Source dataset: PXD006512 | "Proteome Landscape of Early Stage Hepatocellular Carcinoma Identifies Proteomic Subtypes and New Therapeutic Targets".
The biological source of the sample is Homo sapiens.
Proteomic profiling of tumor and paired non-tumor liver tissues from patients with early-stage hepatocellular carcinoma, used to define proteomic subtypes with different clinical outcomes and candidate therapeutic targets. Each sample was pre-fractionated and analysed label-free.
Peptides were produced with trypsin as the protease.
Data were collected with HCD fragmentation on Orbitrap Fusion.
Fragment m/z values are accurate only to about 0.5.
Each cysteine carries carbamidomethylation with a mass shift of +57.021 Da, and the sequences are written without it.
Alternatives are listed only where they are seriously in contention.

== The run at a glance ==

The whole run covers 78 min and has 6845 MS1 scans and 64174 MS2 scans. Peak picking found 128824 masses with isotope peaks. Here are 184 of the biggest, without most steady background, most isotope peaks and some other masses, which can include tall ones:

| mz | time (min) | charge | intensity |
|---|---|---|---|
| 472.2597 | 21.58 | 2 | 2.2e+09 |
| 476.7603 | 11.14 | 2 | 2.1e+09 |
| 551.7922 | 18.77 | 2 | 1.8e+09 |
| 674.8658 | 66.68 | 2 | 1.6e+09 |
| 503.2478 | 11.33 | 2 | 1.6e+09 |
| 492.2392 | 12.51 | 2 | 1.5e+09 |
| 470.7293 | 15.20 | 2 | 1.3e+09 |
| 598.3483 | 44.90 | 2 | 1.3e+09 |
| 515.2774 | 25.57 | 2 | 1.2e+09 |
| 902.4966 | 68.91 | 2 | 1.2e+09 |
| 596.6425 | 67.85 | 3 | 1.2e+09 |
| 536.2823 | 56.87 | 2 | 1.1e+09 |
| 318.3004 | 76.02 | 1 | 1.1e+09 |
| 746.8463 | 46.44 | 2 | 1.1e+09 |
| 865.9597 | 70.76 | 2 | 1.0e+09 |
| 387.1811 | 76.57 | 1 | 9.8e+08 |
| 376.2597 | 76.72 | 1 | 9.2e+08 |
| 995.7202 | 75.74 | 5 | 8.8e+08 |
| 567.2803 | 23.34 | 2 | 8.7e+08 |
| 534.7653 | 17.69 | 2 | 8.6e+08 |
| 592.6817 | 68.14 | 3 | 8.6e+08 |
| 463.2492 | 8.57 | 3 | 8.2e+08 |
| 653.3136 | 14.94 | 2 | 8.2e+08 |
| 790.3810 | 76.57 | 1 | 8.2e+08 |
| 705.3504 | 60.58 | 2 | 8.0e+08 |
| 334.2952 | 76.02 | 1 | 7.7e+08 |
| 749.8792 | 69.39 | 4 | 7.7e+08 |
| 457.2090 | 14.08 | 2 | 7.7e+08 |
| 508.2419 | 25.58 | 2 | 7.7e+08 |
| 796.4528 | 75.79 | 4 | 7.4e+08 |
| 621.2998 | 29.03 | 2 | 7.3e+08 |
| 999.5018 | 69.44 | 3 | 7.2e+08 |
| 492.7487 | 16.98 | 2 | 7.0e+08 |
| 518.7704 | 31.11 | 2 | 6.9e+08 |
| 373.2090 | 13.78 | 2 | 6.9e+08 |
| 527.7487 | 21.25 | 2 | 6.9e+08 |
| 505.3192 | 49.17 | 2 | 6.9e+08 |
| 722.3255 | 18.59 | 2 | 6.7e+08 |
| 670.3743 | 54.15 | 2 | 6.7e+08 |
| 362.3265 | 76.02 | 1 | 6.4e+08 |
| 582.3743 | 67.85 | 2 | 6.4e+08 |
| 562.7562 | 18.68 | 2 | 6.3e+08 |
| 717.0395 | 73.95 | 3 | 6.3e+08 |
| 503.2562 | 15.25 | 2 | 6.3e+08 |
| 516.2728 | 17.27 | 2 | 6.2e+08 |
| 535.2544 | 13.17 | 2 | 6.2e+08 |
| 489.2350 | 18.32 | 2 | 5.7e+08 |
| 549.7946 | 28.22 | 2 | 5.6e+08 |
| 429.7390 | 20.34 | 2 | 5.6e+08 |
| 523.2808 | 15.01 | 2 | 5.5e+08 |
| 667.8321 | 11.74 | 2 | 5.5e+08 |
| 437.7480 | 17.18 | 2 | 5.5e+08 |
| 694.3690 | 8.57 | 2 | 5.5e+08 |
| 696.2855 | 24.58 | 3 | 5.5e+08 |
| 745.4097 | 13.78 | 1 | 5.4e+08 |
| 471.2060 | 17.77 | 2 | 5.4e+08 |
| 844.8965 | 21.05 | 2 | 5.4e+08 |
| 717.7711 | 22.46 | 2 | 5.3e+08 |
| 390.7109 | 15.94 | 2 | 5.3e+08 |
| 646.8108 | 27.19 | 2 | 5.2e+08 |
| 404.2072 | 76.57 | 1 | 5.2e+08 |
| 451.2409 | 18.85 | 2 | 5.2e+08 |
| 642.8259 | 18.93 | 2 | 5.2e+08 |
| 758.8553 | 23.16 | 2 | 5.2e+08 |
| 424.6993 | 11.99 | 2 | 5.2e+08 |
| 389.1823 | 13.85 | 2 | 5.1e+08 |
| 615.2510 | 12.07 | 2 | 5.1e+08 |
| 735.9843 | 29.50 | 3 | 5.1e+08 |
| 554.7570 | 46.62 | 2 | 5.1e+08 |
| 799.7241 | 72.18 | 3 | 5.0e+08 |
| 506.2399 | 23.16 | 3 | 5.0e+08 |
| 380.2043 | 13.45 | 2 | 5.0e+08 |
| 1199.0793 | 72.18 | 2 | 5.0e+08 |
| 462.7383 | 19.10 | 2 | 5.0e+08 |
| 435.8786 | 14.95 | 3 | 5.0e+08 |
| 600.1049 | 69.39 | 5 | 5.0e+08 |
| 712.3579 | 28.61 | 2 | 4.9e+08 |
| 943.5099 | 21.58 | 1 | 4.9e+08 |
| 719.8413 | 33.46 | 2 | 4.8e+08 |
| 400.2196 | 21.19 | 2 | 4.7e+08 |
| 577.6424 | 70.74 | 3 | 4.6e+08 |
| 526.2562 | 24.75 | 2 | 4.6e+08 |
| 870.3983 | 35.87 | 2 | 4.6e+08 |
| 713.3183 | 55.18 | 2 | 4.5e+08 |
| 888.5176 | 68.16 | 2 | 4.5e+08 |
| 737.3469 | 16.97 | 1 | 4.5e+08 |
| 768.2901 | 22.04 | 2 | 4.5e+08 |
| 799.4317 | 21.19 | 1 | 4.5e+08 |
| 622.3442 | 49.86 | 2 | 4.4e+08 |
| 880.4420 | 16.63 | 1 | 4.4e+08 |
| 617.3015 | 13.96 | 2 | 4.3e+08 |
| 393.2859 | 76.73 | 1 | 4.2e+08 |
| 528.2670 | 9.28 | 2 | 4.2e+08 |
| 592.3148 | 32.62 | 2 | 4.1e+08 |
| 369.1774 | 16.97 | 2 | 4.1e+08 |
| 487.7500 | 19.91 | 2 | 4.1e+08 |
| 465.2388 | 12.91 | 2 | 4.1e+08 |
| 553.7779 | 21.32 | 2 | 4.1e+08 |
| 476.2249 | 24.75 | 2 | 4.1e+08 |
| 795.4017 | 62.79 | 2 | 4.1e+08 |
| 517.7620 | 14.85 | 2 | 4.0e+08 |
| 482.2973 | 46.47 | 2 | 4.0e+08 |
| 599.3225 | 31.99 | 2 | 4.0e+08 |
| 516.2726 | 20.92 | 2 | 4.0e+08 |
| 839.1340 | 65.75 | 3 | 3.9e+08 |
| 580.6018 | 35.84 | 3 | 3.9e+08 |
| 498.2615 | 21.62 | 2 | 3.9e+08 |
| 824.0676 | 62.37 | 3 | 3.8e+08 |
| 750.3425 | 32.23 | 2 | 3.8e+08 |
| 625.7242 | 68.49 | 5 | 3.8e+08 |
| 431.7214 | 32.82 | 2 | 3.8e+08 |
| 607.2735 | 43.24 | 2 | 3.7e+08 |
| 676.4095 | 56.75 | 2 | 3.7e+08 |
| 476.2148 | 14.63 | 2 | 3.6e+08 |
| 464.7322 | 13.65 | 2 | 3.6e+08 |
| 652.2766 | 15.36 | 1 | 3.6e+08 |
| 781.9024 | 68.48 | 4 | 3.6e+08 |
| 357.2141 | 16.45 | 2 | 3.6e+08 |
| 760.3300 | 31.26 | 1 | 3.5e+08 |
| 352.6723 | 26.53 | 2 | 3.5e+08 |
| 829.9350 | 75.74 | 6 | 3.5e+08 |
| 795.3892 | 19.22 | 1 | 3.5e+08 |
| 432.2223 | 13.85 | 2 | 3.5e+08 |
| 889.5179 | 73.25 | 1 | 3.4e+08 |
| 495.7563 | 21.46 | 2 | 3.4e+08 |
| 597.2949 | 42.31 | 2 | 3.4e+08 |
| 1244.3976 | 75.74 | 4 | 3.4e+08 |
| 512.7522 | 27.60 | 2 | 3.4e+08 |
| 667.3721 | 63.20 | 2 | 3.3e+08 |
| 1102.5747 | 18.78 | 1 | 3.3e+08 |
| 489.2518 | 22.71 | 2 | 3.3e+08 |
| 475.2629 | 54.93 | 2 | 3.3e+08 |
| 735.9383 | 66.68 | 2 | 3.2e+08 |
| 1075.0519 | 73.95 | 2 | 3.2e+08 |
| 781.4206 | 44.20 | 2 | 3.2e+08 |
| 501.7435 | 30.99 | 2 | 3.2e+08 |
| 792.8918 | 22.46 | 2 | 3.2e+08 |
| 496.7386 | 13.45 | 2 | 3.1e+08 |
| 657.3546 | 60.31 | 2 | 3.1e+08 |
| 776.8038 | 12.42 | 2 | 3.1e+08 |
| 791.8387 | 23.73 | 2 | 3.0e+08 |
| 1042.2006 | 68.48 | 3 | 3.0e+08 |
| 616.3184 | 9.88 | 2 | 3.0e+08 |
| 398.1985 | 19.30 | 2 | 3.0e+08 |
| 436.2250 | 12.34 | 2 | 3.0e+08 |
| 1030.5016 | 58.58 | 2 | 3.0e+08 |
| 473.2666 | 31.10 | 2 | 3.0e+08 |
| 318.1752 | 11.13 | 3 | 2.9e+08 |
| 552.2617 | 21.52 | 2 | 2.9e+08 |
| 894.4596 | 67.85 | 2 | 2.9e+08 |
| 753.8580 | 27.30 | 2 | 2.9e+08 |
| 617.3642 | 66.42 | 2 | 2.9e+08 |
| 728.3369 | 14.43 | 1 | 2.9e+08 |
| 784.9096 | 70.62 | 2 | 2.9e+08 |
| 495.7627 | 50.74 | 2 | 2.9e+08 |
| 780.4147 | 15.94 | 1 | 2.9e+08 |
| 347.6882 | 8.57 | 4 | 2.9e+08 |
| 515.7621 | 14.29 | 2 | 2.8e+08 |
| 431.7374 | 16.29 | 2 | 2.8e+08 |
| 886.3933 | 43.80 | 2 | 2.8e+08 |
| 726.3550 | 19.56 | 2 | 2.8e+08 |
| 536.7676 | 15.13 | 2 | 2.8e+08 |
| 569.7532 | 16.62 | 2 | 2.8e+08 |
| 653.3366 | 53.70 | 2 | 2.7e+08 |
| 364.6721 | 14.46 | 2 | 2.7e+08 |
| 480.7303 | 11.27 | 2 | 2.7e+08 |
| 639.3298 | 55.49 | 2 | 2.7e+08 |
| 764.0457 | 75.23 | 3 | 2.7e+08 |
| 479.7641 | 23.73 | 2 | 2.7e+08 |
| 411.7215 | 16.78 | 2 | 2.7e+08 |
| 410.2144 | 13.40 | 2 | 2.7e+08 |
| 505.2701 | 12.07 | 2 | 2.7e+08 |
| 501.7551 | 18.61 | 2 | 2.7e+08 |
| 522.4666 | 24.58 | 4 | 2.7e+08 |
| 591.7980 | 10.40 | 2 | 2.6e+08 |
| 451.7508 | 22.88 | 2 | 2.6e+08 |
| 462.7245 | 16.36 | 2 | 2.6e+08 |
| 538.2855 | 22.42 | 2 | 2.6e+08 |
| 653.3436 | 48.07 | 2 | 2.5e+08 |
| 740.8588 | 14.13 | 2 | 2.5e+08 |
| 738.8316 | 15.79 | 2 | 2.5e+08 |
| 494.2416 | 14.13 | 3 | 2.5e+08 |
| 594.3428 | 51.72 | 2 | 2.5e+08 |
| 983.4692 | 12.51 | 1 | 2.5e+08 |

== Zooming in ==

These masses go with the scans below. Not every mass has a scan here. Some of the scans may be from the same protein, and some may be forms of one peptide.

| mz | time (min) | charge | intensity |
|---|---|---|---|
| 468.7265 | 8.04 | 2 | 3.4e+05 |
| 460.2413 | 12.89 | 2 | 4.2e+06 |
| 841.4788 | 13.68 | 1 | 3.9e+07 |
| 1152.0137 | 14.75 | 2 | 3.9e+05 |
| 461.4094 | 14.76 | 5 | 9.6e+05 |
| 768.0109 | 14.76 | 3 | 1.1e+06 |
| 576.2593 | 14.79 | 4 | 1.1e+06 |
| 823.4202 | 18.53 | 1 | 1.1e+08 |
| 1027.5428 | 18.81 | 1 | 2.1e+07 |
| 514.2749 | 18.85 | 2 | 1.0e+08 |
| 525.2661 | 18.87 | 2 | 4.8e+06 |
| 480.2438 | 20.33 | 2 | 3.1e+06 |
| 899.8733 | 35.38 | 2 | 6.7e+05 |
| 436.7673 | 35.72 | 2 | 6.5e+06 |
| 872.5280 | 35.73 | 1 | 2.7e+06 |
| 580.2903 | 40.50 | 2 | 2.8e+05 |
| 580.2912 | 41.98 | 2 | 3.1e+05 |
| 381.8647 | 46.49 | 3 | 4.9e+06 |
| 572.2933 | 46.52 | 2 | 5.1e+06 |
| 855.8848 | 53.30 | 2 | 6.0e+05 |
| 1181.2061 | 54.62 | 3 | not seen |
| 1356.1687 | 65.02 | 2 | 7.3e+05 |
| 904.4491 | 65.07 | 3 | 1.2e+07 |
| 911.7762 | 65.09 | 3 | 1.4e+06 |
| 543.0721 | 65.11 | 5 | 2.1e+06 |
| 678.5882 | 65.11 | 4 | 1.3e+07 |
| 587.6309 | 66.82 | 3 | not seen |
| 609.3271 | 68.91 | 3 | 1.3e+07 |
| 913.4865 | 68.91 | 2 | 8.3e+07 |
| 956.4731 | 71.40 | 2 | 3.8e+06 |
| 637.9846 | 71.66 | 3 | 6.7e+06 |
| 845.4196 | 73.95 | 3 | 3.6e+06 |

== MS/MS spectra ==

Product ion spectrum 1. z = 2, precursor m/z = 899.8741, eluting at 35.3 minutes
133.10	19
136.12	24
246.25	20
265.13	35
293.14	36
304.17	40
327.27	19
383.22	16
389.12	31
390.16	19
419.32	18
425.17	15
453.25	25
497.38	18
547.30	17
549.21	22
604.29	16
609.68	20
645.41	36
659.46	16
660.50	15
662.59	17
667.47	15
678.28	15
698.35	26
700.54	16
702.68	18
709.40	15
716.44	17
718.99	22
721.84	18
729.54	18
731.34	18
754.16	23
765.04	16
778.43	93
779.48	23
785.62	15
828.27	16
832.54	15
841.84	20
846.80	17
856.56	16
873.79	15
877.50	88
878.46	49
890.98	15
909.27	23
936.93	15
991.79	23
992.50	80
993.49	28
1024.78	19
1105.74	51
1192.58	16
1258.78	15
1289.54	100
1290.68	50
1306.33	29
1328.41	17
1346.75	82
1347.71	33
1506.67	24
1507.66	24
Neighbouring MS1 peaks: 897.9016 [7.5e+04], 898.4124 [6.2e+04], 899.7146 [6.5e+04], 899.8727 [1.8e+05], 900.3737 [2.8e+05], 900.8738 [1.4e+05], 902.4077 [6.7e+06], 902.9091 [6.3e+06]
ID: YECGPSLDVCAQDER (prob. 0.99)
Protein: Complement component C7 (C7, P10643)
Ions assigned: 265.13 (a2); 293.14 (b2); 304.17 (y2); 419.32 (y3); 425.17 (a3); 453.25 (b3); 547.30 (y4); 645.41 (y11++); 754.16 (y13++); 778.43 (y6); 779.48 (y6 13C); 877.50 (y7); 878.46 (y7 13C); 890.98 (prec-H2O++); 992.50 (y8); 993.49 (y8 13C); 1105.74 (y9); 1192.58 (y10); 1289.54 (y11); 1290.68 (y11 13C); 1346.75 (y12); 1347.71 (y12 13C); 1506.67 (y13); 1507.66 (y13 13C)

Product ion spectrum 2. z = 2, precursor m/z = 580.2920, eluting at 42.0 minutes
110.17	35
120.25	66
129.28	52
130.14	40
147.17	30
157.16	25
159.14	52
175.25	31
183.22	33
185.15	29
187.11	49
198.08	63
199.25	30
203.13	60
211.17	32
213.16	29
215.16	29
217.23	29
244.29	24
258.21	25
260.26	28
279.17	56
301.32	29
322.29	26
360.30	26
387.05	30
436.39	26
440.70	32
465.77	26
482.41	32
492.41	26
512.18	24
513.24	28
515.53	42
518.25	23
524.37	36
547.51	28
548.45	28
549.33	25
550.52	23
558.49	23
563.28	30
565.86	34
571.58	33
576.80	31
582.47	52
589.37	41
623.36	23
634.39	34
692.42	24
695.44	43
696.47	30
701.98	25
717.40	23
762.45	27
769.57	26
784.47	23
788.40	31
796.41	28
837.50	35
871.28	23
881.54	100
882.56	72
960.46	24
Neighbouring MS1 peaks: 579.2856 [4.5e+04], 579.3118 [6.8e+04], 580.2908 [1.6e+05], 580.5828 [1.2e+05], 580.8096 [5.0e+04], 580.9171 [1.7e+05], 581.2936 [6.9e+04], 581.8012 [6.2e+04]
ID: M(+15.99)MWINAHLK (prob. 0.60); MM(+15.99)WINAHLK (prob. 0.35)
The peaks do not settle the modification site.
Protein: Arylacetamide deacetylase (AADAC, P22760)
Ions assigned for the first candidate: 110.17 (imm. H); 120.25 (a1); 147.17 (y1); 159.14 (imm. W); 260.26 (y2); 279.17 (b2); 571.58 (prec-H2O++); 582.47 (y5); 692.42 (b5); 695.44 (y6); 881.54 (y7); 882.56 (y7 13C)

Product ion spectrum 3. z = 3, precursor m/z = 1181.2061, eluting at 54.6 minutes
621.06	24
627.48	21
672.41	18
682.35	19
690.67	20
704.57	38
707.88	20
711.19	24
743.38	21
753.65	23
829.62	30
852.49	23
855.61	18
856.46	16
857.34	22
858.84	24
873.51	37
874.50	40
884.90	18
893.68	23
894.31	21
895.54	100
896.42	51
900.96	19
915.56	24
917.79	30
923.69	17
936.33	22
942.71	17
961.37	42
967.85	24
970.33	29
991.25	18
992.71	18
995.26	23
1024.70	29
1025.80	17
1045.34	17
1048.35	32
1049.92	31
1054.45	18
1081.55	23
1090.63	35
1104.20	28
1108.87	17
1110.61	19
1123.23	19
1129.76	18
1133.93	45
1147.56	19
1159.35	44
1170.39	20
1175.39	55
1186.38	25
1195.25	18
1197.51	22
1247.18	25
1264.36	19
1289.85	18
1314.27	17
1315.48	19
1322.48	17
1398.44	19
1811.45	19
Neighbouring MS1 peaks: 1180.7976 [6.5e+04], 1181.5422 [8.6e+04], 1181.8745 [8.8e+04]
ID: GLTEGLHGFHVHEFGDNTAGCTSAGPHFNPLSR with a sodium ion in place of a proton (+21.982 Da) (unlocalised) (prob. 0.40)
Protein: Superoxide dismutase [Cu-Zn] (SOD1, P00441), if the peptide is right
Ions assigned: 690.67 (b7-H2O); 894.31 (y17++); 967.85 (y8); 991.25 (y19++); 1024.70 (y9); 1025.80 (y9 13C); 1049.92 (b10 or b20++); 1175.39 (prec-H2O+++); 1247.18 (y23++)

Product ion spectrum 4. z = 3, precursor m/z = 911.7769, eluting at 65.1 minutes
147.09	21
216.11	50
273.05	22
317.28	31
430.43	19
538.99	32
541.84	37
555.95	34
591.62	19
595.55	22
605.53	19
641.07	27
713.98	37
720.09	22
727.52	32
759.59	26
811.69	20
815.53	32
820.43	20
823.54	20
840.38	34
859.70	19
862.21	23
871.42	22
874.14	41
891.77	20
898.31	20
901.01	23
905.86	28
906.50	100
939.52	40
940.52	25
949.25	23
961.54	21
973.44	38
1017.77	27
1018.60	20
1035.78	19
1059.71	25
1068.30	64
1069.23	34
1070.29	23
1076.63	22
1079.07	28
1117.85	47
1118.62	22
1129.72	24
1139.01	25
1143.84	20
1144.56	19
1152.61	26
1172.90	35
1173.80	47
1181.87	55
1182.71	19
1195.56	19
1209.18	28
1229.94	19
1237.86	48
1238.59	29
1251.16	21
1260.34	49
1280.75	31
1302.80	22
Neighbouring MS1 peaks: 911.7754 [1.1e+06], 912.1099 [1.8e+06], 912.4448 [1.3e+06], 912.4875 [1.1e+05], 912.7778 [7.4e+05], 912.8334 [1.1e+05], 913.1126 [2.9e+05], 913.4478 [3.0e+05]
ID: NTGVQVTHNHVEDGFHGAFSFLGLK with a sodium ion in place of a proton (+21.982 Da); the site is not settled (prob. 0.90)
Protein: Arylacetamide deacetylase (AADAC, P22760)
Ions assigned: 147.09 (y1); 216.11 (b2); 273.05 (b3); 317.28 (y3); 430.43 (y4); 538.99 (y10++); 641.07 (y12++); 727.52 (b13++); 811.69 (y7); 820.43 (b8-NH3 or b15-H2O++); 823.54 (y15++); 840.38 (y23+++); 874.14 (y24+++); 891.77 (y16++); 898.31 (b16++); 905.86 (prec-H2O+++); 939.52 (y9); 940.52 (y9 13C); 949.25 (y17++); 1017.77 (y18++); 1035.78 (b19++); 1068.30 (y19++); 1076.63 (y10); 1079.07 (b20++); 1117.85 (y20++); 1152.61 (b21++); 1181.87 (y21++); 1209.18 (b22++); 1237.86 (b23++); 1280.75 (y12)

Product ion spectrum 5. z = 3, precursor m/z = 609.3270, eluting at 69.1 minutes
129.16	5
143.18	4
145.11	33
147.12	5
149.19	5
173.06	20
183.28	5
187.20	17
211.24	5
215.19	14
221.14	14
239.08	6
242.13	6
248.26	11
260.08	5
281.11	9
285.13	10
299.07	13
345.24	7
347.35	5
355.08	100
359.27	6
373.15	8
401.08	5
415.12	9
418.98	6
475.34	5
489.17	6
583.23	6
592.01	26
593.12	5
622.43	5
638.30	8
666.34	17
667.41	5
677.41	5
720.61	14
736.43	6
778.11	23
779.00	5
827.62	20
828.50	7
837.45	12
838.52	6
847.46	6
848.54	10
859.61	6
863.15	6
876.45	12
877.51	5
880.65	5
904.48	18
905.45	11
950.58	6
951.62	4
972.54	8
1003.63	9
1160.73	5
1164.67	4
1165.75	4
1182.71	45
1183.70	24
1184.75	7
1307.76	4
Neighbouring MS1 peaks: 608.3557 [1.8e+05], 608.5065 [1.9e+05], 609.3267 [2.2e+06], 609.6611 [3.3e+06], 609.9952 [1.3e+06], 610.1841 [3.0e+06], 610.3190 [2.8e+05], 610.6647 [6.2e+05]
ID: TAVDSGIPLLTNFQVTK with a sodium ion in place of a proton (+21.982 Da) (unlocalised) (prob. 0.90)
Protein: Carbamoyl-phosphate synthase [ammonia], mitochondrial (CPS1, P31327)
Ions assigned: 129.16 (y1-H2O); 145.11 (a2); 147.12 (y1); 173.06 (b2); 248.26 (y2); 347.35 (y3); 373.15 (b8-H2O++); 475.34 (y4); 622.43 (y5); 638.30 (a7); 666.34 (b7); 736.43 (y6); 778.11 (y14++); 827.62 (y15++); 837.45 (y7); 838.52 (y7 13C); 863.15 (y16++); 876.45 (b9); 877.51 (b9 13C); 950.58 (y8); 951.62 (y8 13C); 1160.73 (y10)

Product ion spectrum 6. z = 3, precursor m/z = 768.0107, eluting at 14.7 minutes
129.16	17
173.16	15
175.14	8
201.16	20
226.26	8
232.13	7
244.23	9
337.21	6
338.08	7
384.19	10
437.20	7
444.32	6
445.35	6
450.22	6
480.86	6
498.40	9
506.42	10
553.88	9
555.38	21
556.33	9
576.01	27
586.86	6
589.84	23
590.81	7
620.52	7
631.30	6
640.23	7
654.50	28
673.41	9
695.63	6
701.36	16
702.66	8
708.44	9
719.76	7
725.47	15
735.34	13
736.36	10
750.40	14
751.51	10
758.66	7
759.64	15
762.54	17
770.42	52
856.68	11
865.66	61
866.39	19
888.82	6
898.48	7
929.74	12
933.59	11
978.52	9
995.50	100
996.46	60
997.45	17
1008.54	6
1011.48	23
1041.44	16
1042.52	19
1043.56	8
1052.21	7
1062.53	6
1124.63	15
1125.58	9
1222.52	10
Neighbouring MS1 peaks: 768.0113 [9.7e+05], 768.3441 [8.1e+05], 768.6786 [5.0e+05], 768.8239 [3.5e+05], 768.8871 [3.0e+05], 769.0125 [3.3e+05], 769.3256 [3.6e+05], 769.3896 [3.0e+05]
ID: AEEDKPDGQAHEPMPDSHVGR (prob. 0.99)
Protein: Rho guanine nucleotide exchange factor 10-like protein (ARHGEF10L, Q9HCE6)
Ions assigned: 173.16 (a2); 175.14 (y1); 201.16 (b2); 232.13 (y2); 384.19 (y7++ or b7-H2O++); 445.35 (b4); 498.40 (y9++); 553.88 (y10-H2O++); 555.38 (y5); 589.84 (b11++); 631.30 (y11++); 654.50 (b12++); 701.36 (y19+++); 750.40 (y7-NH3 or y14-H2O++); 759.64 (y14++ or b14-H2O++); 856.68 (y16-H2O++); 865.66 (y16++); 898.48 (y8); 929.74 (y17++); 995.50 (y9); 996.46 (y9 13C); 1041.44 (b10); 1042.52 (y19-H2O++); 1124.63 (y10); 1125.58 (y10 13C)

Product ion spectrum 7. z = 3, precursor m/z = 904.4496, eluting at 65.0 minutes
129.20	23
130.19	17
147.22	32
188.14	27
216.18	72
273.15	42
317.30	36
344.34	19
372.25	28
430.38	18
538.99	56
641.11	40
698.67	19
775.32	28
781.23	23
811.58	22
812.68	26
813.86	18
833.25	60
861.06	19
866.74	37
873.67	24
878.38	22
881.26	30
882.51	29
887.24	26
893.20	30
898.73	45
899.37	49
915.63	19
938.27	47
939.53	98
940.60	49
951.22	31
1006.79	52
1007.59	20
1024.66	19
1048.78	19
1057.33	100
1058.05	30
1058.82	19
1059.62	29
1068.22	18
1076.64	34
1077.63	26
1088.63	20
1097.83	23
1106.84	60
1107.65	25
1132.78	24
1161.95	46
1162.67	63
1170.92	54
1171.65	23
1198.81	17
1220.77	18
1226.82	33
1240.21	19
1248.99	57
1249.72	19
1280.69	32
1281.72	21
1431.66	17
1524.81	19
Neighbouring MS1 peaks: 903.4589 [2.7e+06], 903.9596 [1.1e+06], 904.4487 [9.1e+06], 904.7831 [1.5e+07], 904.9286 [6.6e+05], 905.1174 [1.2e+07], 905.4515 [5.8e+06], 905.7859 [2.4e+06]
Relative to scan 4, the neutral mass is about 21.98 Da lighter. Recurring here: scan 4's y3, y4, y7, y9, y10, y10++, y12 and y12++. Moved by the same mass, divided by the ion's charge: scan 4's b16++ to 887.24, b19++ to 1024.66, b20++ to 1068.22, b23++ to 1226.82, y15++ to 812.68.
ID: NTGVQVTHNHVEDGFHGAFSFLGLK (prob. 0.99)
Protein: Arylacetamide deacetylase (AADAC, P22760)
Ions assigned: 129.20 (y1-H2O); 147.22 (y1); 188.14 (a2); 216.18 (b2); 273.15 (b3); 317.30 (y3); 372.25 (b4); 430.38 (y4); 538.99 (y10++); 641.11 (y12++); 698.67 (y13++); 811.58 (y7); 812.68 (y15++); 866.74 (y24+++); 881.26 (y16++); 882.51 (y8); 887.24 (b16++); 898.73 (prec-H2O+++); 915.63 (b17++); 938.27 (y17++); 939.53 (y9); 940.60 (y9 13C); 951.22 (b18++); 1006.79 (y18++); 1024.66 (b19++); 1057.33 (y19++); 1059.62 (y10-NH3 or b20-NH3++); 1068.22 (b20++); 1076.64 (y10); 1077.63 (y10 13C); 1088.63 (b10); 1097.83 (y20-H2O++); 1106.84 (y20++); 1132.78 (b21-H2O++); 1170.92 (y21++); 1226.82 (b23++); 1248.99 (y23++); 1280.69 (y12); 1281.72 (y12 13C); 1431.66 (b13); 1524.81 (y14)

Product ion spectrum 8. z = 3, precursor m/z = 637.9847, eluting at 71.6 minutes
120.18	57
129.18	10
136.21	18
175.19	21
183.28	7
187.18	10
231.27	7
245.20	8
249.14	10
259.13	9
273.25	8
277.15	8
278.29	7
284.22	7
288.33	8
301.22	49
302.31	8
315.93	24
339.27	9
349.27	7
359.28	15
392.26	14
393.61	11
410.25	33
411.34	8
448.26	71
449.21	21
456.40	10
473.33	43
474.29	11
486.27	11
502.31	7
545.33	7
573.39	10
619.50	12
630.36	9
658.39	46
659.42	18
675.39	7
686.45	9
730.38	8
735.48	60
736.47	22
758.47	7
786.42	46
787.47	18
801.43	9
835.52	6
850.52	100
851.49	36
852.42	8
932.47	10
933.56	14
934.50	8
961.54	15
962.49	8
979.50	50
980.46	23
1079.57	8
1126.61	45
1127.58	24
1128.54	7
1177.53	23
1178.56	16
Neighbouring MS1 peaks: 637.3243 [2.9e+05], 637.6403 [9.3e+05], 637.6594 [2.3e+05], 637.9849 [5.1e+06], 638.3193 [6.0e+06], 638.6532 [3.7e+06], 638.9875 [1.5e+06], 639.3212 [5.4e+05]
ID: YHFPIQFEDVYNALR (prob. 0.99)
Protein: Arylacetamide deacetylase (AADAC, P22760)
Ions assigned: 120.18 (imm. F); 136.21 (imm. Y); 175.19 (y1); 288.33 (y2); 301.22 (b2); 359.28 (y3); 448.26 (b3); 449.21 (b3 13C); 456.40 (y4-NH3); 473.33 (y4); 474.29 (y4 13C); 545.33 (b4); 658.39 (b5); 659.42 (b5 13C); 675.39 (y11-H2O++); 735.48 (y6); 736.47 (y6 13C); 758.47 (a6); 786.42 (b6); 787.47 (b6 13C); 850.52 (y7); 851.49 (y7 13C); 933.56 (b7); 934.50 (b7 13C); 961.54 (y8-H2O); 979.50 (y8); 980.46 (y8 13C); 1126.61 (y9); 1127.58 (y9 13C); 1177.53 (b9); 1178.56 (b9 13C)

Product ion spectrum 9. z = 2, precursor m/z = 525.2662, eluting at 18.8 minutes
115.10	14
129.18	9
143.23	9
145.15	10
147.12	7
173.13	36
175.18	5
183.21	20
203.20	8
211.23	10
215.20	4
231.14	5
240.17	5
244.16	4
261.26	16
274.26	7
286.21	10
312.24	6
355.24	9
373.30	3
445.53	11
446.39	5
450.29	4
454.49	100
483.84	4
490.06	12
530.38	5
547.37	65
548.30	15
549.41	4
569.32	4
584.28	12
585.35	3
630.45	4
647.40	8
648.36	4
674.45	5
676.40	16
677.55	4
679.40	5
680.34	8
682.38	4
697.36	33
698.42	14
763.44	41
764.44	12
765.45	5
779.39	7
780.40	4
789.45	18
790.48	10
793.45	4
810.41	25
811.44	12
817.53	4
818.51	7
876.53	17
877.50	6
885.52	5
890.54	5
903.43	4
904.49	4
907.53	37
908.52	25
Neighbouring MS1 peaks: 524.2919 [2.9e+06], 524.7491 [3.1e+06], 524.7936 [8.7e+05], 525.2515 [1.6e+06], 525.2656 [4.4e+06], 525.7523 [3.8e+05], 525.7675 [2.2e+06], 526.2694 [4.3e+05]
ID: AAPLLADDNK + a sodium ion in place of a proton (+21.982 Da) (site open) (prob. 0.90)
Protein: Arylacetamide deacetylase (AADAC, P22760)
Ions assigned: 115.10 (a2); 129.18 (y1-H2O); 143.23 (b2); 147.12 (y1); 240.17 (b3); 244.16 (y2-NH3); 261.26 (y2); 454.49 (y8++); 490.06 (y9++); 584.28 (y5); 585.35 (y5 13C); 674.45 (b7); 679.40 (y6-H2O); 680.34 (y6-NH3); 697.36 (y6); 698.42 (y6 13C); 789.45 (b8); 790.48 (b8 13C); 793.45 (y7-NH3); 810.41 (y7); 811.44 (y7 13C); 885.52 (b9-H2O); 890.54 (y8-NH3); 903.43 (b9); 907.53 (y8); 908.52 (y8 13C)

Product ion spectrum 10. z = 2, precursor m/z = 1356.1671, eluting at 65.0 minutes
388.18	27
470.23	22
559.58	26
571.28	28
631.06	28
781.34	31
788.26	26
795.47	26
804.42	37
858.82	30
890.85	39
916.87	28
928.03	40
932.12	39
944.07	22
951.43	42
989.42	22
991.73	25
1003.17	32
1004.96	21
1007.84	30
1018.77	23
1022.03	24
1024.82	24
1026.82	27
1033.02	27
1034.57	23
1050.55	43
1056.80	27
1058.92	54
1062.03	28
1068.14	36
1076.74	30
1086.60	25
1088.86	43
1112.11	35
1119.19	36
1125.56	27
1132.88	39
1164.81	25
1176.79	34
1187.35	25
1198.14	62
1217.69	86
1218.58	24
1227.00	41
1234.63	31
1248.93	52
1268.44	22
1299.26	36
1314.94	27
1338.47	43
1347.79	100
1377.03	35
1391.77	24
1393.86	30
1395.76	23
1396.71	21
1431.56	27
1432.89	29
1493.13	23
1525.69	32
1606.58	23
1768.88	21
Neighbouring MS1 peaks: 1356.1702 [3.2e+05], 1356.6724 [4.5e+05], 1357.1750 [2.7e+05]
The same neutral mass as scan 7, in a different charge state and at about the same time. The peaks in common include that scan's b13, b20++, y10 and y23++.
ID: NTGVQVTHNHVEDGFHGAFSFLGLK (prob. 0.99)
Protein: Arylacetamide deacetylase (AADAC, P22760)
Ions assigned: 571.28 (a6); 951.43 (b9); 1068.14 (b20++); 1076.74 (y10); 1187.35 (b11); 1198.14 (b22++); 1248.93 (y23++); 1299.26 (y24++); 1395.76 (y13); 1396.71 (y13 13C); 1431.56 (b13)

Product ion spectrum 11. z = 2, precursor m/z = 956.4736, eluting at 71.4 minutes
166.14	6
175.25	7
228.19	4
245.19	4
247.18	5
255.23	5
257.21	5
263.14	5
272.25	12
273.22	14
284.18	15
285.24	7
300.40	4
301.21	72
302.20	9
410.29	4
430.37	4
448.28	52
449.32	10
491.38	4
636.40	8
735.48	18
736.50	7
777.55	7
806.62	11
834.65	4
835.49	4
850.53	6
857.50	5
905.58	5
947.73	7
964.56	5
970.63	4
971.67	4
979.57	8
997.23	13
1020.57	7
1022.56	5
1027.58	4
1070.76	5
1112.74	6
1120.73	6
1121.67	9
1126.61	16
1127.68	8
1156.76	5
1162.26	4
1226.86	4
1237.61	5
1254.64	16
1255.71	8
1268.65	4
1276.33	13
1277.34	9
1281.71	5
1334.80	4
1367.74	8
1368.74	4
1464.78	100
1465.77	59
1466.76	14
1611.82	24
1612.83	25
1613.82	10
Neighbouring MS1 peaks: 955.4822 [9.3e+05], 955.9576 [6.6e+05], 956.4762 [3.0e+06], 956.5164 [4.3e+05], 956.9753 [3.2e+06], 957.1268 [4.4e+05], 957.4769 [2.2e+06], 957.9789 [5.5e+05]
Same neutral mass as scan 8, in a different charge state and at about the same time. Recurring here: scan 8's b2, b3, y1, y6, y7, y8 and y9.
ID: YHFPIQFEDVYNALR (prob. 0.99)
Protein: Arylacetamide deacetylase (AADAC, P22760)
Ions assigned: 175.25 (y1); 273.22 (a2); 284.18 (b2-NH3); 301.21 (b2); 430.37 (b3-H2O); 448.28 (b3); 449.32 (b3 13C); 636.40 (y5); 735.48 (y6); 736.50 (y6 13C); 806.62 (y13++); 850.53 (y7); 905.58 (a7); 947.73 (prec-H2O++); 979.57 (y8); 1126.61 (y9); 1127.68 (y9 13C); 1237.61 (y10-NH3); 1254.64 (y10); 1255.71 (y10 13C); 1367.74 (y11); 1368.74 (y11 13C); 1464.78 (y12); 1465.77 (y12 13C); 1611.82 (y13); 1612.83 (y13 13C)

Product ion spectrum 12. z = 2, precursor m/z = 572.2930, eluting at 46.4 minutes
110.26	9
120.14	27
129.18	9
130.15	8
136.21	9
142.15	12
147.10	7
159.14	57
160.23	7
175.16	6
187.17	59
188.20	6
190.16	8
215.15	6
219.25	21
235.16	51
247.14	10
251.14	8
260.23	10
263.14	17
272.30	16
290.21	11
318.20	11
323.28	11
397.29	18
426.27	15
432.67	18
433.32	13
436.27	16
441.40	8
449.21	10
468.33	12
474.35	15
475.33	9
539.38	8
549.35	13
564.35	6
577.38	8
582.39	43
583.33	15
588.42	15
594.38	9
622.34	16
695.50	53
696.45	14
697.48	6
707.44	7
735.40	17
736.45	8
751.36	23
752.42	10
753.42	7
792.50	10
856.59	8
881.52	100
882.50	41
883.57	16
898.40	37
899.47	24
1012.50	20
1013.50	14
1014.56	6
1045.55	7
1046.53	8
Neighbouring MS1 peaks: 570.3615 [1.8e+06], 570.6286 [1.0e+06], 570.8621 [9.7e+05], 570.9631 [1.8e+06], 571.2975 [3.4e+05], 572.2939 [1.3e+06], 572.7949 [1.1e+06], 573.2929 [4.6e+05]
ID: MMWINAHLK (prob. 0.99)
Protein: Arylacetamide deacetylase (AADAC, P22760)
Ions assigned: 129.18 (y1-H2O); 147.10 (y1); 159.14 (imm. W); 235.16 (a2); 260.23 (y2); 263.14 (b2); 397.29 (y3); 441.40 (y7++); 449.21 (b3); 468.33 (y4); 582.39 (y5); 583.33 (y5 13C); 695.50 (y6); 696.45 (y6 13C); 881.52 (y7); 882.50 (y7 13C); 1012.50 (y8); 1013.50 (y8 13C)

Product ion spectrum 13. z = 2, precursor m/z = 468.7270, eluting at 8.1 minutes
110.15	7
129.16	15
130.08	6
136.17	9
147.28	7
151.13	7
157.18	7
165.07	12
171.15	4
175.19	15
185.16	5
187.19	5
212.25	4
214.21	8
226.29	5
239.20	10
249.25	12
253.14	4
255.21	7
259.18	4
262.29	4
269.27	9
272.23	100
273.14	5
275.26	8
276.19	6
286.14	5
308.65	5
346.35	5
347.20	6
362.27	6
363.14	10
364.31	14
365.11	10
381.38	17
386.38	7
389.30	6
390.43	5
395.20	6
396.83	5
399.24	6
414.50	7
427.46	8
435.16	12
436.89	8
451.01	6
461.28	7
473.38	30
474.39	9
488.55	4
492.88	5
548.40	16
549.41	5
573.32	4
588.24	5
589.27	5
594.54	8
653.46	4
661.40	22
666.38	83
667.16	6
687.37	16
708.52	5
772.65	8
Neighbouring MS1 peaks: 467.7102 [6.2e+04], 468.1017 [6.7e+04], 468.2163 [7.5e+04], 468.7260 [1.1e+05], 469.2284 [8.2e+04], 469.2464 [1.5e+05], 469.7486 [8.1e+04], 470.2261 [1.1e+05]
ID: M(+15.99)QLSGEGAK (prob. 0.85)
Protein: Mitochondrial 2-oxoglutarate/malate carrier protein (SLC25A11, Q02978)
Ions assigned: 129.16 (y1-H2O); 147.28 (y1); 259.18 (b2-NH3); 275.26 (y3); 389.30 (b3); 461.28 (y5); 548.40 (y6); 549.41 (y6 13C); 661.40 (y7)

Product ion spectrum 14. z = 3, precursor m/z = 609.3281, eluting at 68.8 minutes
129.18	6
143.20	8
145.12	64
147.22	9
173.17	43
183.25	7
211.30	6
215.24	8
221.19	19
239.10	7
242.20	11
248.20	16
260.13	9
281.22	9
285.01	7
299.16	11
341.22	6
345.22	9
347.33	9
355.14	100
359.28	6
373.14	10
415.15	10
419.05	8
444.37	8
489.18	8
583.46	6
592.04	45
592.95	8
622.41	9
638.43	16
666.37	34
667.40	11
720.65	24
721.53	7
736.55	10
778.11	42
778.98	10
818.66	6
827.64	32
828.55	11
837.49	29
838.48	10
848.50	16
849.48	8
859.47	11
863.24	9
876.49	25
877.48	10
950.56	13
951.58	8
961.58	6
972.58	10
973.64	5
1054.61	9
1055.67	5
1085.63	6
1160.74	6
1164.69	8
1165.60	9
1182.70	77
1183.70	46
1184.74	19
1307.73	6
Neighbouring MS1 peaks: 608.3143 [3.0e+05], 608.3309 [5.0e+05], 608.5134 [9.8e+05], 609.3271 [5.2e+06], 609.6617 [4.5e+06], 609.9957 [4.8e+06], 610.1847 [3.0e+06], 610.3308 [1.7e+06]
ID: no confident match

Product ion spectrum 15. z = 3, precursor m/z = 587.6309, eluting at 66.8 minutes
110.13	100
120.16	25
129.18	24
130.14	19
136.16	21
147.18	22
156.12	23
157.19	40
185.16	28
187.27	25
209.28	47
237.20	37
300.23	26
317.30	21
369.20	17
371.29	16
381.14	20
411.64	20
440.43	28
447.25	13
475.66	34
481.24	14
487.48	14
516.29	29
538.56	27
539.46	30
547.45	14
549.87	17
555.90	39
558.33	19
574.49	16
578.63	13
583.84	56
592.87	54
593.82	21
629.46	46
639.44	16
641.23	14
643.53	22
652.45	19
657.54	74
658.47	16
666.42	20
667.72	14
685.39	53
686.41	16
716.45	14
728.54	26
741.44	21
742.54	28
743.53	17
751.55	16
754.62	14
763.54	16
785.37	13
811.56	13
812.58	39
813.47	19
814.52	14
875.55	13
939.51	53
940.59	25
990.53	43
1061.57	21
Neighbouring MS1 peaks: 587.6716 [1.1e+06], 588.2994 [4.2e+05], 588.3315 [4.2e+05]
Against scan 10, the neutral mass is about 950.45 Da lighter. Moved by the same mass, divided by the ion's charge: that scan's b11 to 237.20 (b2 here), b13 to 481.24 (b4 here), b20++ to 592.87 (b11++ here).
ID: HVEDGFHGAFSFLGLK (prob. 0.99)
Protein: Arylacetamide deacetylase (AADAC, P22760)
Ions assigned: 110.13 (imm. H); 120.16 (imm. F); 129.18 (y1-H2O); 147.18 (y1); 209.28 (a2); 237.20 (b2); 300.23 (y3-NH3); 317.30 (y3); 440.43 (b8++); 475.66 (b9++); 481.24 (b4); 583.84 (b11-H2O++); 592.87 (b11++); 641.23 (y12++); 657.54 (b12-H2O++); 666.42 (b12++); 685.39 (b6); 686.41 (b6 13C); 742.54 (b14-H2O++); 751.55 (b14++); 811.56 (y7); 812.58 (y15++); 939.51 (y9); 940.59 (y9 13C)

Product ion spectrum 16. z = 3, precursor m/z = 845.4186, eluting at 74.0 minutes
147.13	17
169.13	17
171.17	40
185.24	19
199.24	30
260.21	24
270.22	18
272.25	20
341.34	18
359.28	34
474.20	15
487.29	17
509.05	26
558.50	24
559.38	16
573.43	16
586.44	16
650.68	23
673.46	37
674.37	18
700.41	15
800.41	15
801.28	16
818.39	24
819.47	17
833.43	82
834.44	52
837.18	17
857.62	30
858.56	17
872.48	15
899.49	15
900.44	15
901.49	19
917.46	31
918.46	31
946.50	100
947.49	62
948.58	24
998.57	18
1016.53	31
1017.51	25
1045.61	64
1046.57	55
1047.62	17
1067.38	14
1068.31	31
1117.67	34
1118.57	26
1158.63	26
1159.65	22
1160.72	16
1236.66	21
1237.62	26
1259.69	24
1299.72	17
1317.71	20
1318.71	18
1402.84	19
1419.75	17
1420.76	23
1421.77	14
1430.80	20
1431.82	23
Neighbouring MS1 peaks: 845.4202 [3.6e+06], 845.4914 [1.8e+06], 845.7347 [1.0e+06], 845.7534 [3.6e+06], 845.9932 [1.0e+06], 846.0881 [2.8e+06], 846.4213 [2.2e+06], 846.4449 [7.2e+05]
ID: QLADGSMDVVVCTLVLCSVQSPR (prob. 0.99)
Protein: Thiol S-methyltransferase TMT1B (TMT1B, Q6UX53)
Ions assigned: 272.25 (y2); 359.28 (y3); 487.29 (y4); 558.50 (b11++); 586.44 (y5); 673.46 (y6); 674.37 (y6 13C); 800.41 (b8-H2O); 818.39 (b8); 833.43 (y7); 834.44 (y7 13C); 899.49 (b9-H2O); 900.44 (b9-NH3); 917.46 (b9); 946.50 (y8); 947.49 (y8 13C); 998.57 (b10-H2O); 1016.53 (b10); 1017.51 (b10 13C); 1045.61 (y9); 1158.63 (y10); 1159.65 (y10 13C); 1259.69 (y11); 1419.75 (y12)

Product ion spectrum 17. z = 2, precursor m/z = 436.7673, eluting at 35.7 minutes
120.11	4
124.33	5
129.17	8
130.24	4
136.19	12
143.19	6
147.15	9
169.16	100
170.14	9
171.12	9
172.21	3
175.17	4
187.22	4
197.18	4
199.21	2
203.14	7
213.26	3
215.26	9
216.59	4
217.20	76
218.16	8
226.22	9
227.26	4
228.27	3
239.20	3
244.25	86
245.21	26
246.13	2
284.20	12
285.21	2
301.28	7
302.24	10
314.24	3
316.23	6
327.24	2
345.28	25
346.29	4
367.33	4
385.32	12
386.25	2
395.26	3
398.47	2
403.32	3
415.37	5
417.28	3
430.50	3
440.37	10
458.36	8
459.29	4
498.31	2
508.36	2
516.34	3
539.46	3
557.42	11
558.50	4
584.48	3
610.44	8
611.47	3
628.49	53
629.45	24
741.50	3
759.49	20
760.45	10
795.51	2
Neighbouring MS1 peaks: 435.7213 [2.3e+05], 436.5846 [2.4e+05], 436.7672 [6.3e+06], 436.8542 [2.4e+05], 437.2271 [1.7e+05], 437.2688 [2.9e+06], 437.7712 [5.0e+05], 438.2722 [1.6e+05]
ID: LMAVLTPK (prob. 0.99)
Protein: Thiol S-methyltransferase TMT1B (TMT1B, Q6UX53)
Ions assigned: 129.17 (y1-H2O); 147.15 (y1); 217.20 (a2); 226.22 (y2-H2O); 244.25 (y2); 245.21 (b2); 316.23 (b3); 327.24 (y3-H2O); 345.28 (y3); 415.37 (b4); 440.37 (y4-H2O); 458.36 (y4); 539.46 (y5-H2O); 557.42 (y5); 558.50 (y5 13C); 610.44 (y6-H2O); 628.49 (y6); 629.45 (b6); 741.50 (y7-H2O); 759.49 (y7); 760.45 (y7 13C)

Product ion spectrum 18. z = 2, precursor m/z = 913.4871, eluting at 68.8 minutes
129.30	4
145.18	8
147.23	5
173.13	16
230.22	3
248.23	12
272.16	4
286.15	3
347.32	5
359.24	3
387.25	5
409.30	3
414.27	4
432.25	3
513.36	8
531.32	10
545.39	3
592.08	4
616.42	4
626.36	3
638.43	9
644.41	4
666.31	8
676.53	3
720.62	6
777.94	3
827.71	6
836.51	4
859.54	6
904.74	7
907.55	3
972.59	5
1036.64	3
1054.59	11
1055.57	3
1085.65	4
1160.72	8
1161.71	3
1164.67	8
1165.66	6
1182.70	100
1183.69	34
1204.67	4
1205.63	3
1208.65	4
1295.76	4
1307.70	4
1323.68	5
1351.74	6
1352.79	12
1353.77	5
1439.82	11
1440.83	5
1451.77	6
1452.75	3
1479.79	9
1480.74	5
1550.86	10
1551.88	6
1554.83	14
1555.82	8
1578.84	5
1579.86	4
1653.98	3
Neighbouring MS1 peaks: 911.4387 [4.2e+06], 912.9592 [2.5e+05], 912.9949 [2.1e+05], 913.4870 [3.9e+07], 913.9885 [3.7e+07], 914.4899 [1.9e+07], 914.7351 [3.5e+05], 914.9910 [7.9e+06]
ID: unidentified

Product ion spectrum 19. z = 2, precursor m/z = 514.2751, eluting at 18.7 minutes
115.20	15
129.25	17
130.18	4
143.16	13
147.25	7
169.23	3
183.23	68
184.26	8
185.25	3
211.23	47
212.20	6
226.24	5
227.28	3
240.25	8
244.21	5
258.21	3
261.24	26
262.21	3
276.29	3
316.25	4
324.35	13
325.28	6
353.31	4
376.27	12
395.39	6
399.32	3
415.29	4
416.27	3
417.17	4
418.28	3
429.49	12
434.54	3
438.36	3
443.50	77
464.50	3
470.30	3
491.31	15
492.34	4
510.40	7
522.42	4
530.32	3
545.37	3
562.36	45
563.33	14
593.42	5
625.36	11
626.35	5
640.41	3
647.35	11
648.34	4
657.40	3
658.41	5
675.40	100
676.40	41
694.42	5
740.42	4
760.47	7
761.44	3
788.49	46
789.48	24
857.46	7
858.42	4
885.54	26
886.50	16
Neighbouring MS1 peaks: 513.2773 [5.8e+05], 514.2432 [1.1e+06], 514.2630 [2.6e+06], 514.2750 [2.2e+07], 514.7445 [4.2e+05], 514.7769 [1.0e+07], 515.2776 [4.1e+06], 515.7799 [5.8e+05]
Compared with scan 9, this peptide measures about 21.98 Da lighter. Shared peaks include that scan's b2, b3, y1 and y2. Shifted by that mass, divided by the ion's charge: that scan's y5 to 562.36, y6 to 675.40, y7 to 788.49, y8 to 885.54, y8++ to 443.50.
ID: AAPLLADDNK (prob. 0.99)
Protein: Arylacetamide deacetylase (AADAC, P22760)
Ions assigned: 115.20 (a2); 129.25 (y1-H2O); 143.16 (b2); 147.25 (y1); 240.25 (b3); 244.21 (y2-NH3); 261.24 (y2); 353.31 (b4); 376.27 (y3); 438.36 (a5); 443.50 (y8++); 491.31 (y4); 492.34 (y4 13C); 545.37 (y5-NH3); 562.36 (y5); 563.33 (y5 13C); 657.40 (y6-H2O); 658.41 (y6-NH3); 675.40 (y6); 676.40 (y6 13C); 788.49 (y7); 789.48 (y7 13C); 885.54 (y8); 886.50 (y8 13C)

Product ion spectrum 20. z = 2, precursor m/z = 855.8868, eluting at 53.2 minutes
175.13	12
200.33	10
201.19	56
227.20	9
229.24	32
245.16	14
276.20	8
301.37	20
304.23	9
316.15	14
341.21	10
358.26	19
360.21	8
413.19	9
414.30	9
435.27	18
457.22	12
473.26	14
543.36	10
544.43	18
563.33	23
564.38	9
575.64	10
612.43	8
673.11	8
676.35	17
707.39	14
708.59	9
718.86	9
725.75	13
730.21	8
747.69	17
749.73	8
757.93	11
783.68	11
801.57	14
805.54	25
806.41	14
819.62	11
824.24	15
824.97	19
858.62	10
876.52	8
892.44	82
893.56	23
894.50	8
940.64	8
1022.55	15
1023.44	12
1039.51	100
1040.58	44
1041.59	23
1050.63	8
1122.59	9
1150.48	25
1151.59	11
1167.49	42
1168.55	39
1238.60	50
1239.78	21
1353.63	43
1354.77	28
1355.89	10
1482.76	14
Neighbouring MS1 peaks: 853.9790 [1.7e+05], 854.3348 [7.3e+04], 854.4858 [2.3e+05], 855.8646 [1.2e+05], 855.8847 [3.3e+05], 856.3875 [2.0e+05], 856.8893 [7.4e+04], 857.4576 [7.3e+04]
ID: DLEN(+0.98)AQFSEIQMER (prob. 0.98)
Protein: Thiol S-methyltransferase TMT1B (TMT1B, Q6UX53)
Ions assigned: 175.13 (y1); 201.19 (a2); 229.24 (b2); 304.23 (y2); 358.26 (b3); 435.27 (y3); 473.26 (b4); 563.33 (y4); 564.38 (y4 13C); 676.35 (y5); 805.54 (y6); 806.41 (y6 13C); 892.44 (y7); 893.56 (y7 13C); 1022.55 (y8-NH3); 1023.44 (y8-NH3 13C); 1039.51 (y8); 1040.58 (y8 13C); 1167.49 (y9); 1168.55 (y9 13C); 1238.60 (y10); 1239.78 (y10 13C); 1353.63 (y11); 1354.77 (y11 13C); 1482.76 (y12)

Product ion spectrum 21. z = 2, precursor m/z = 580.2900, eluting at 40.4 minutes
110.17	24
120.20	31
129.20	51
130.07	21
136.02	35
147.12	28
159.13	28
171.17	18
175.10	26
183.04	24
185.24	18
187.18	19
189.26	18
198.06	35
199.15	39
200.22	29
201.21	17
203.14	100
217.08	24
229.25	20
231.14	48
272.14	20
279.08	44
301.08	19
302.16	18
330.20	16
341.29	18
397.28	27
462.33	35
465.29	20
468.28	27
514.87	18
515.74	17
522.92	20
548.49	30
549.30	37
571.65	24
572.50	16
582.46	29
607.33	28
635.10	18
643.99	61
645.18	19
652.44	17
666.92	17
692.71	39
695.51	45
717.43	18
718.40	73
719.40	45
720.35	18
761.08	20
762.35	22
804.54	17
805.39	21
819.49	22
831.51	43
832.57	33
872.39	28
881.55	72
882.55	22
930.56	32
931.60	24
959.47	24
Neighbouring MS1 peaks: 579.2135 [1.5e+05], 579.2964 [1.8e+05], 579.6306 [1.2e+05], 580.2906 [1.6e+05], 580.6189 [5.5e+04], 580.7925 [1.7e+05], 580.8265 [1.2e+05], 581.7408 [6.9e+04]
Compared with scan 12, this peptide measures about 15.99 Da heavier. Shared peaks include scan 12's y1, y3, y4, y5, y6 and y7. Moved by the same mass: that scan's b2 to 279.08, b3 to 465.29.
ID: MM(+15.99)WINAHLK (prob. 0.95); M(+15.99)MWINAHLK (prob. 0.05)
The peaks do not settle the modification site.
Protein: Arylacetamide deacetylase (AADAC, P22760)
Ions assigned for the first candidate: 110.17 (imm. H); 129.20 (y1-H2O); 147.12 (y1); 159.13 (imm. W); 279.08 (b2); 397.28 (y3); 465.29 (b3); 468.28 (y4); 514.87 (y8++); 571.65 (prec-H2O++); 582.46 (y5); 695.51 (y6); 881.55 (y7); 882.55 (y7 13C)

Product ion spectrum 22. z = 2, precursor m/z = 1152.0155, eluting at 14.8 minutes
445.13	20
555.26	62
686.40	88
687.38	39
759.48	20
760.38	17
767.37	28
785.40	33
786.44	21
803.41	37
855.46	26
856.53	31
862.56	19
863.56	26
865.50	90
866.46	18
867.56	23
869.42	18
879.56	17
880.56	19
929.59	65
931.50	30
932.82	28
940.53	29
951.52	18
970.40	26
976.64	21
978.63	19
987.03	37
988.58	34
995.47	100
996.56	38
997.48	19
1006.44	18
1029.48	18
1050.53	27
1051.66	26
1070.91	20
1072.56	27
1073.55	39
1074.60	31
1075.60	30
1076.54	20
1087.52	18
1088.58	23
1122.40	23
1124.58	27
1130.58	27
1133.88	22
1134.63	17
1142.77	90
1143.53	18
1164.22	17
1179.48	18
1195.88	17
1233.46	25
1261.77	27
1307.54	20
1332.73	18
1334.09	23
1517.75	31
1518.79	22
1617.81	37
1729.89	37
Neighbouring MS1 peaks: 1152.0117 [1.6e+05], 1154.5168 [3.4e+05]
ID: AEEDKPDGQAHEPMPDSHVGR isolated at M+1 (prob. 0.99)
Protein: Rho guanine nucleotide exchange factor 10-like protein (ARHGEF10L, Q9HCE6)
Ions assigned: 445.13 (b4); 555.26 (y5); 759.48 (y14++ or b14-H2O++); 767.37 (y7 or b7-H2O); 785.40 (b7); 786.44 (b7 13C); 865.50 (y16++); 929.59 (y17++); 970.40 (b9); 987.03 (y18++); 995.47 (y9); 996.56 (y9 13C); 1124.58 (y10); 1142.77 (prec-H2O++); 1261.77 (y11); 1307.54 (b12); 1332.73 (y12); 1517.75 (y14); 1518.79 (y14 13C); 1729.89 (y16)

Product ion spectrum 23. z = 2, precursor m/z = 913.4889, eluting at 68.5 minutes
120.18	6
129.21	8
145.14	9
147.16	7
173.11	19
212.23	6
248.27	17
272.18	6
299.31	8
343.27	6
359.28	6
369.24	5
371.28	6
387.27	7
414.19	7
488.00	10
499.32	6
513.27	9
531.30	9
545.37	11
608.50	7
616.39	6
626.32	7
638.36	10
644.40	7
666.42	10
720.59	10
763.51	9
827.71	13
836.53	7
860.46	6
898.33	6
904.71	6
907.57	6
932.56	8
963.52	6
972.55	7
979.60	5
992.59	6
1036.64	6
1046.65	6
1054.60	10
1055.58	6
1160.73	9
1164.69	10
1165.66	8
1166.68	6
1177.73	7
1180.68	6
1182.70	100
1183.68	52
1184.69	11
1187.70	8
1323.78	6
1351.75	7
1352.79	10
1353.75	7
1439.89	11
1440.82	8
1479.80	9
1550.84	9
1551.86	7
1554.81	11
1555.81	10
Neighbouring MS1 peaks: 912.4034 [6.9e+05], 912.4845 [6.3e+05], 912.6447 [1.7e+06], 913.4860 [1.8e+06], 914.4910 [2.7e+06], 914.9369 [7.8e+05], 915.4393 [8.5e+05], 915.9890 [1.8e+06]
ID: unknown

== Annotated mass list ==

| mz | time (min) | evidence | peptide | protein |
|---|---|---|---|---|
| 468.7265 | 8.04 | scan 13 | M(+15.99)QLSGEGAK | SLC25A11 |
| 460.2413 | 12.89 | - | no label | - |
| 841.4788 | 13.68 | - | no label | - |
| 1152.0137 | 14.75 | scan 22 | AEEDKPDGQAHEPMPDSHVGR isolated at M+1 | ARHGEF10L |
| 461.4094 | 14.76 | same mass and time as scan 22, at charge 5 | AEEDKPDGQAHEPMPDSHVGR isolated at M+1 | ARHGEF10L |
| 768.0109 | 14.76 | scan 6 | AEEDKPDGQAHEPMPDSHVGR | ARHGEF10L |
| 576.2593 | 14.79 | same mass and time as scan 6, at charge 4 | AEEDKPDGQAHEPMPDSHVGR | ARHGEF10L |
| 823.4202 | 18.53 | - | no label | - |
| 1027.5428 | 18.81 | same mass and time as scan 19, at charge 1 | AAPLLADDNK | AADAC |
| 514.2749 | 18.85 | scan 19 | AAPLLADDNK | AADAC |
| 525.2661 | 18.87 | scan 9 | AAPLLADDNK and a sodium ion in place of a proton (+21.982 Da), position not fixed by the fragments | AADAC |
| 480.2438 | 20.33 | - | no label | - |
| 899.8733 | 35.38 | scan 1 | YECGPSLDVCAQDER | C7 |
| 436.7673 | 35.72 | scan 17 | LMAVLTPK | TMT1B |
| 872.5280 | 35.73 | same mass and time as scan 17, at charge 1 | LMAVLTPK | TMT1B |
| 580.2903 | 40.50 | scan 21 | MM(+15.99)WINAHLK (site uncertain) | AADAC |
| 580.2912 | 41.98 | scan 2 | M(+15.99)MWINAHLK (site uncertain) | AADAC |
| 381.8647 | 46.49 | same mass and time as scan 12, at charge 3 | MMWINAHLK | AADAC |
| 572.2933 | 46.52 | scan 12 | MMWINAHLK | AADAC |
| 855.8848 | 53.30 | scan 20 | DLEN(+0.98)AQFSEIQMER | TMT1B |
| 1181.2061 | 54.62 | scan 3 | GLTEGLHGFHVHEFGDNTAGCTSAGPHFNPLSR + a sodium ion in place of a proton (+21.982 Da) (site open) (only a guess) | SOD1, if the peptide is right |
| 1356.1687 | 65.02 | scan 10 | NTGVQVTHNHVEDGFHGAFSFLGLK | AADAC |
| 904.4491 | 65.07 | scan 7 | NTGVQVTHNHVEDGFHGAFSFLGLK | AADAC |
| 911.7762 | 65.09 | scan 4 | NTGVQVTHNHVEDGFHGAFSFLGLK, carrying a sodium ion in place of a proton (+21.982 Da) at an undetermined site | AADAC |
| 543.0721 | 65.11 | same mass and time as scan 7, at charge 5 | NTGVQVTHNHVEDGFHGAFSFLGLK | AADAC |
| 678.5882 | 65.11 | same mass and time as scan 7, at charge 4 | NTGVQVTHNHVEDGFHGAFSFLGLK | AADAC |
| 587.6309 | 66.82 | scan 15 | HVEDGFHGAFSFLGLK | AADAC |
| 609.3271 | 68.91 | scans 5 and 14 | TAVDSGIPLLTNFQVTK with a sodium ion in place of a proton (+21.982 Da); the site is not settled | CPS1 |
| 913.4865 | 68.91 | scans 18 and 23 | no label | - |
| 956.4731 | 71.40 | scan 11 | YHFPIQFEDVYNALR | AADAC |
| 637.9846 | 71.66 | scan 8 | YHFPIQFEDVYNALR | AADAC |
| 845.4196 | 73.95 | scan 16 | QLADGSMDVVVCTLVLCSVQSPR | TMT1B |

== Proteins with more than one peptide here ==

- Scans 2, 4, 7, 8, 9, 10, 11, 12, 15, 19 and 21: 5 peptides of Arylacetamide deacetylase (AADAC, P22760). These scans cover residues 33-41, 151-165, 319-328 and 358-382 of its 399 residues.
- Scans 16, 17 and 20: 3 peptides of Thiol S-methyltransferase TMT1B (TMT1B, Q6UX53). These scans cover residues 39-46, 132-154 and 211-224 of its 244 residues.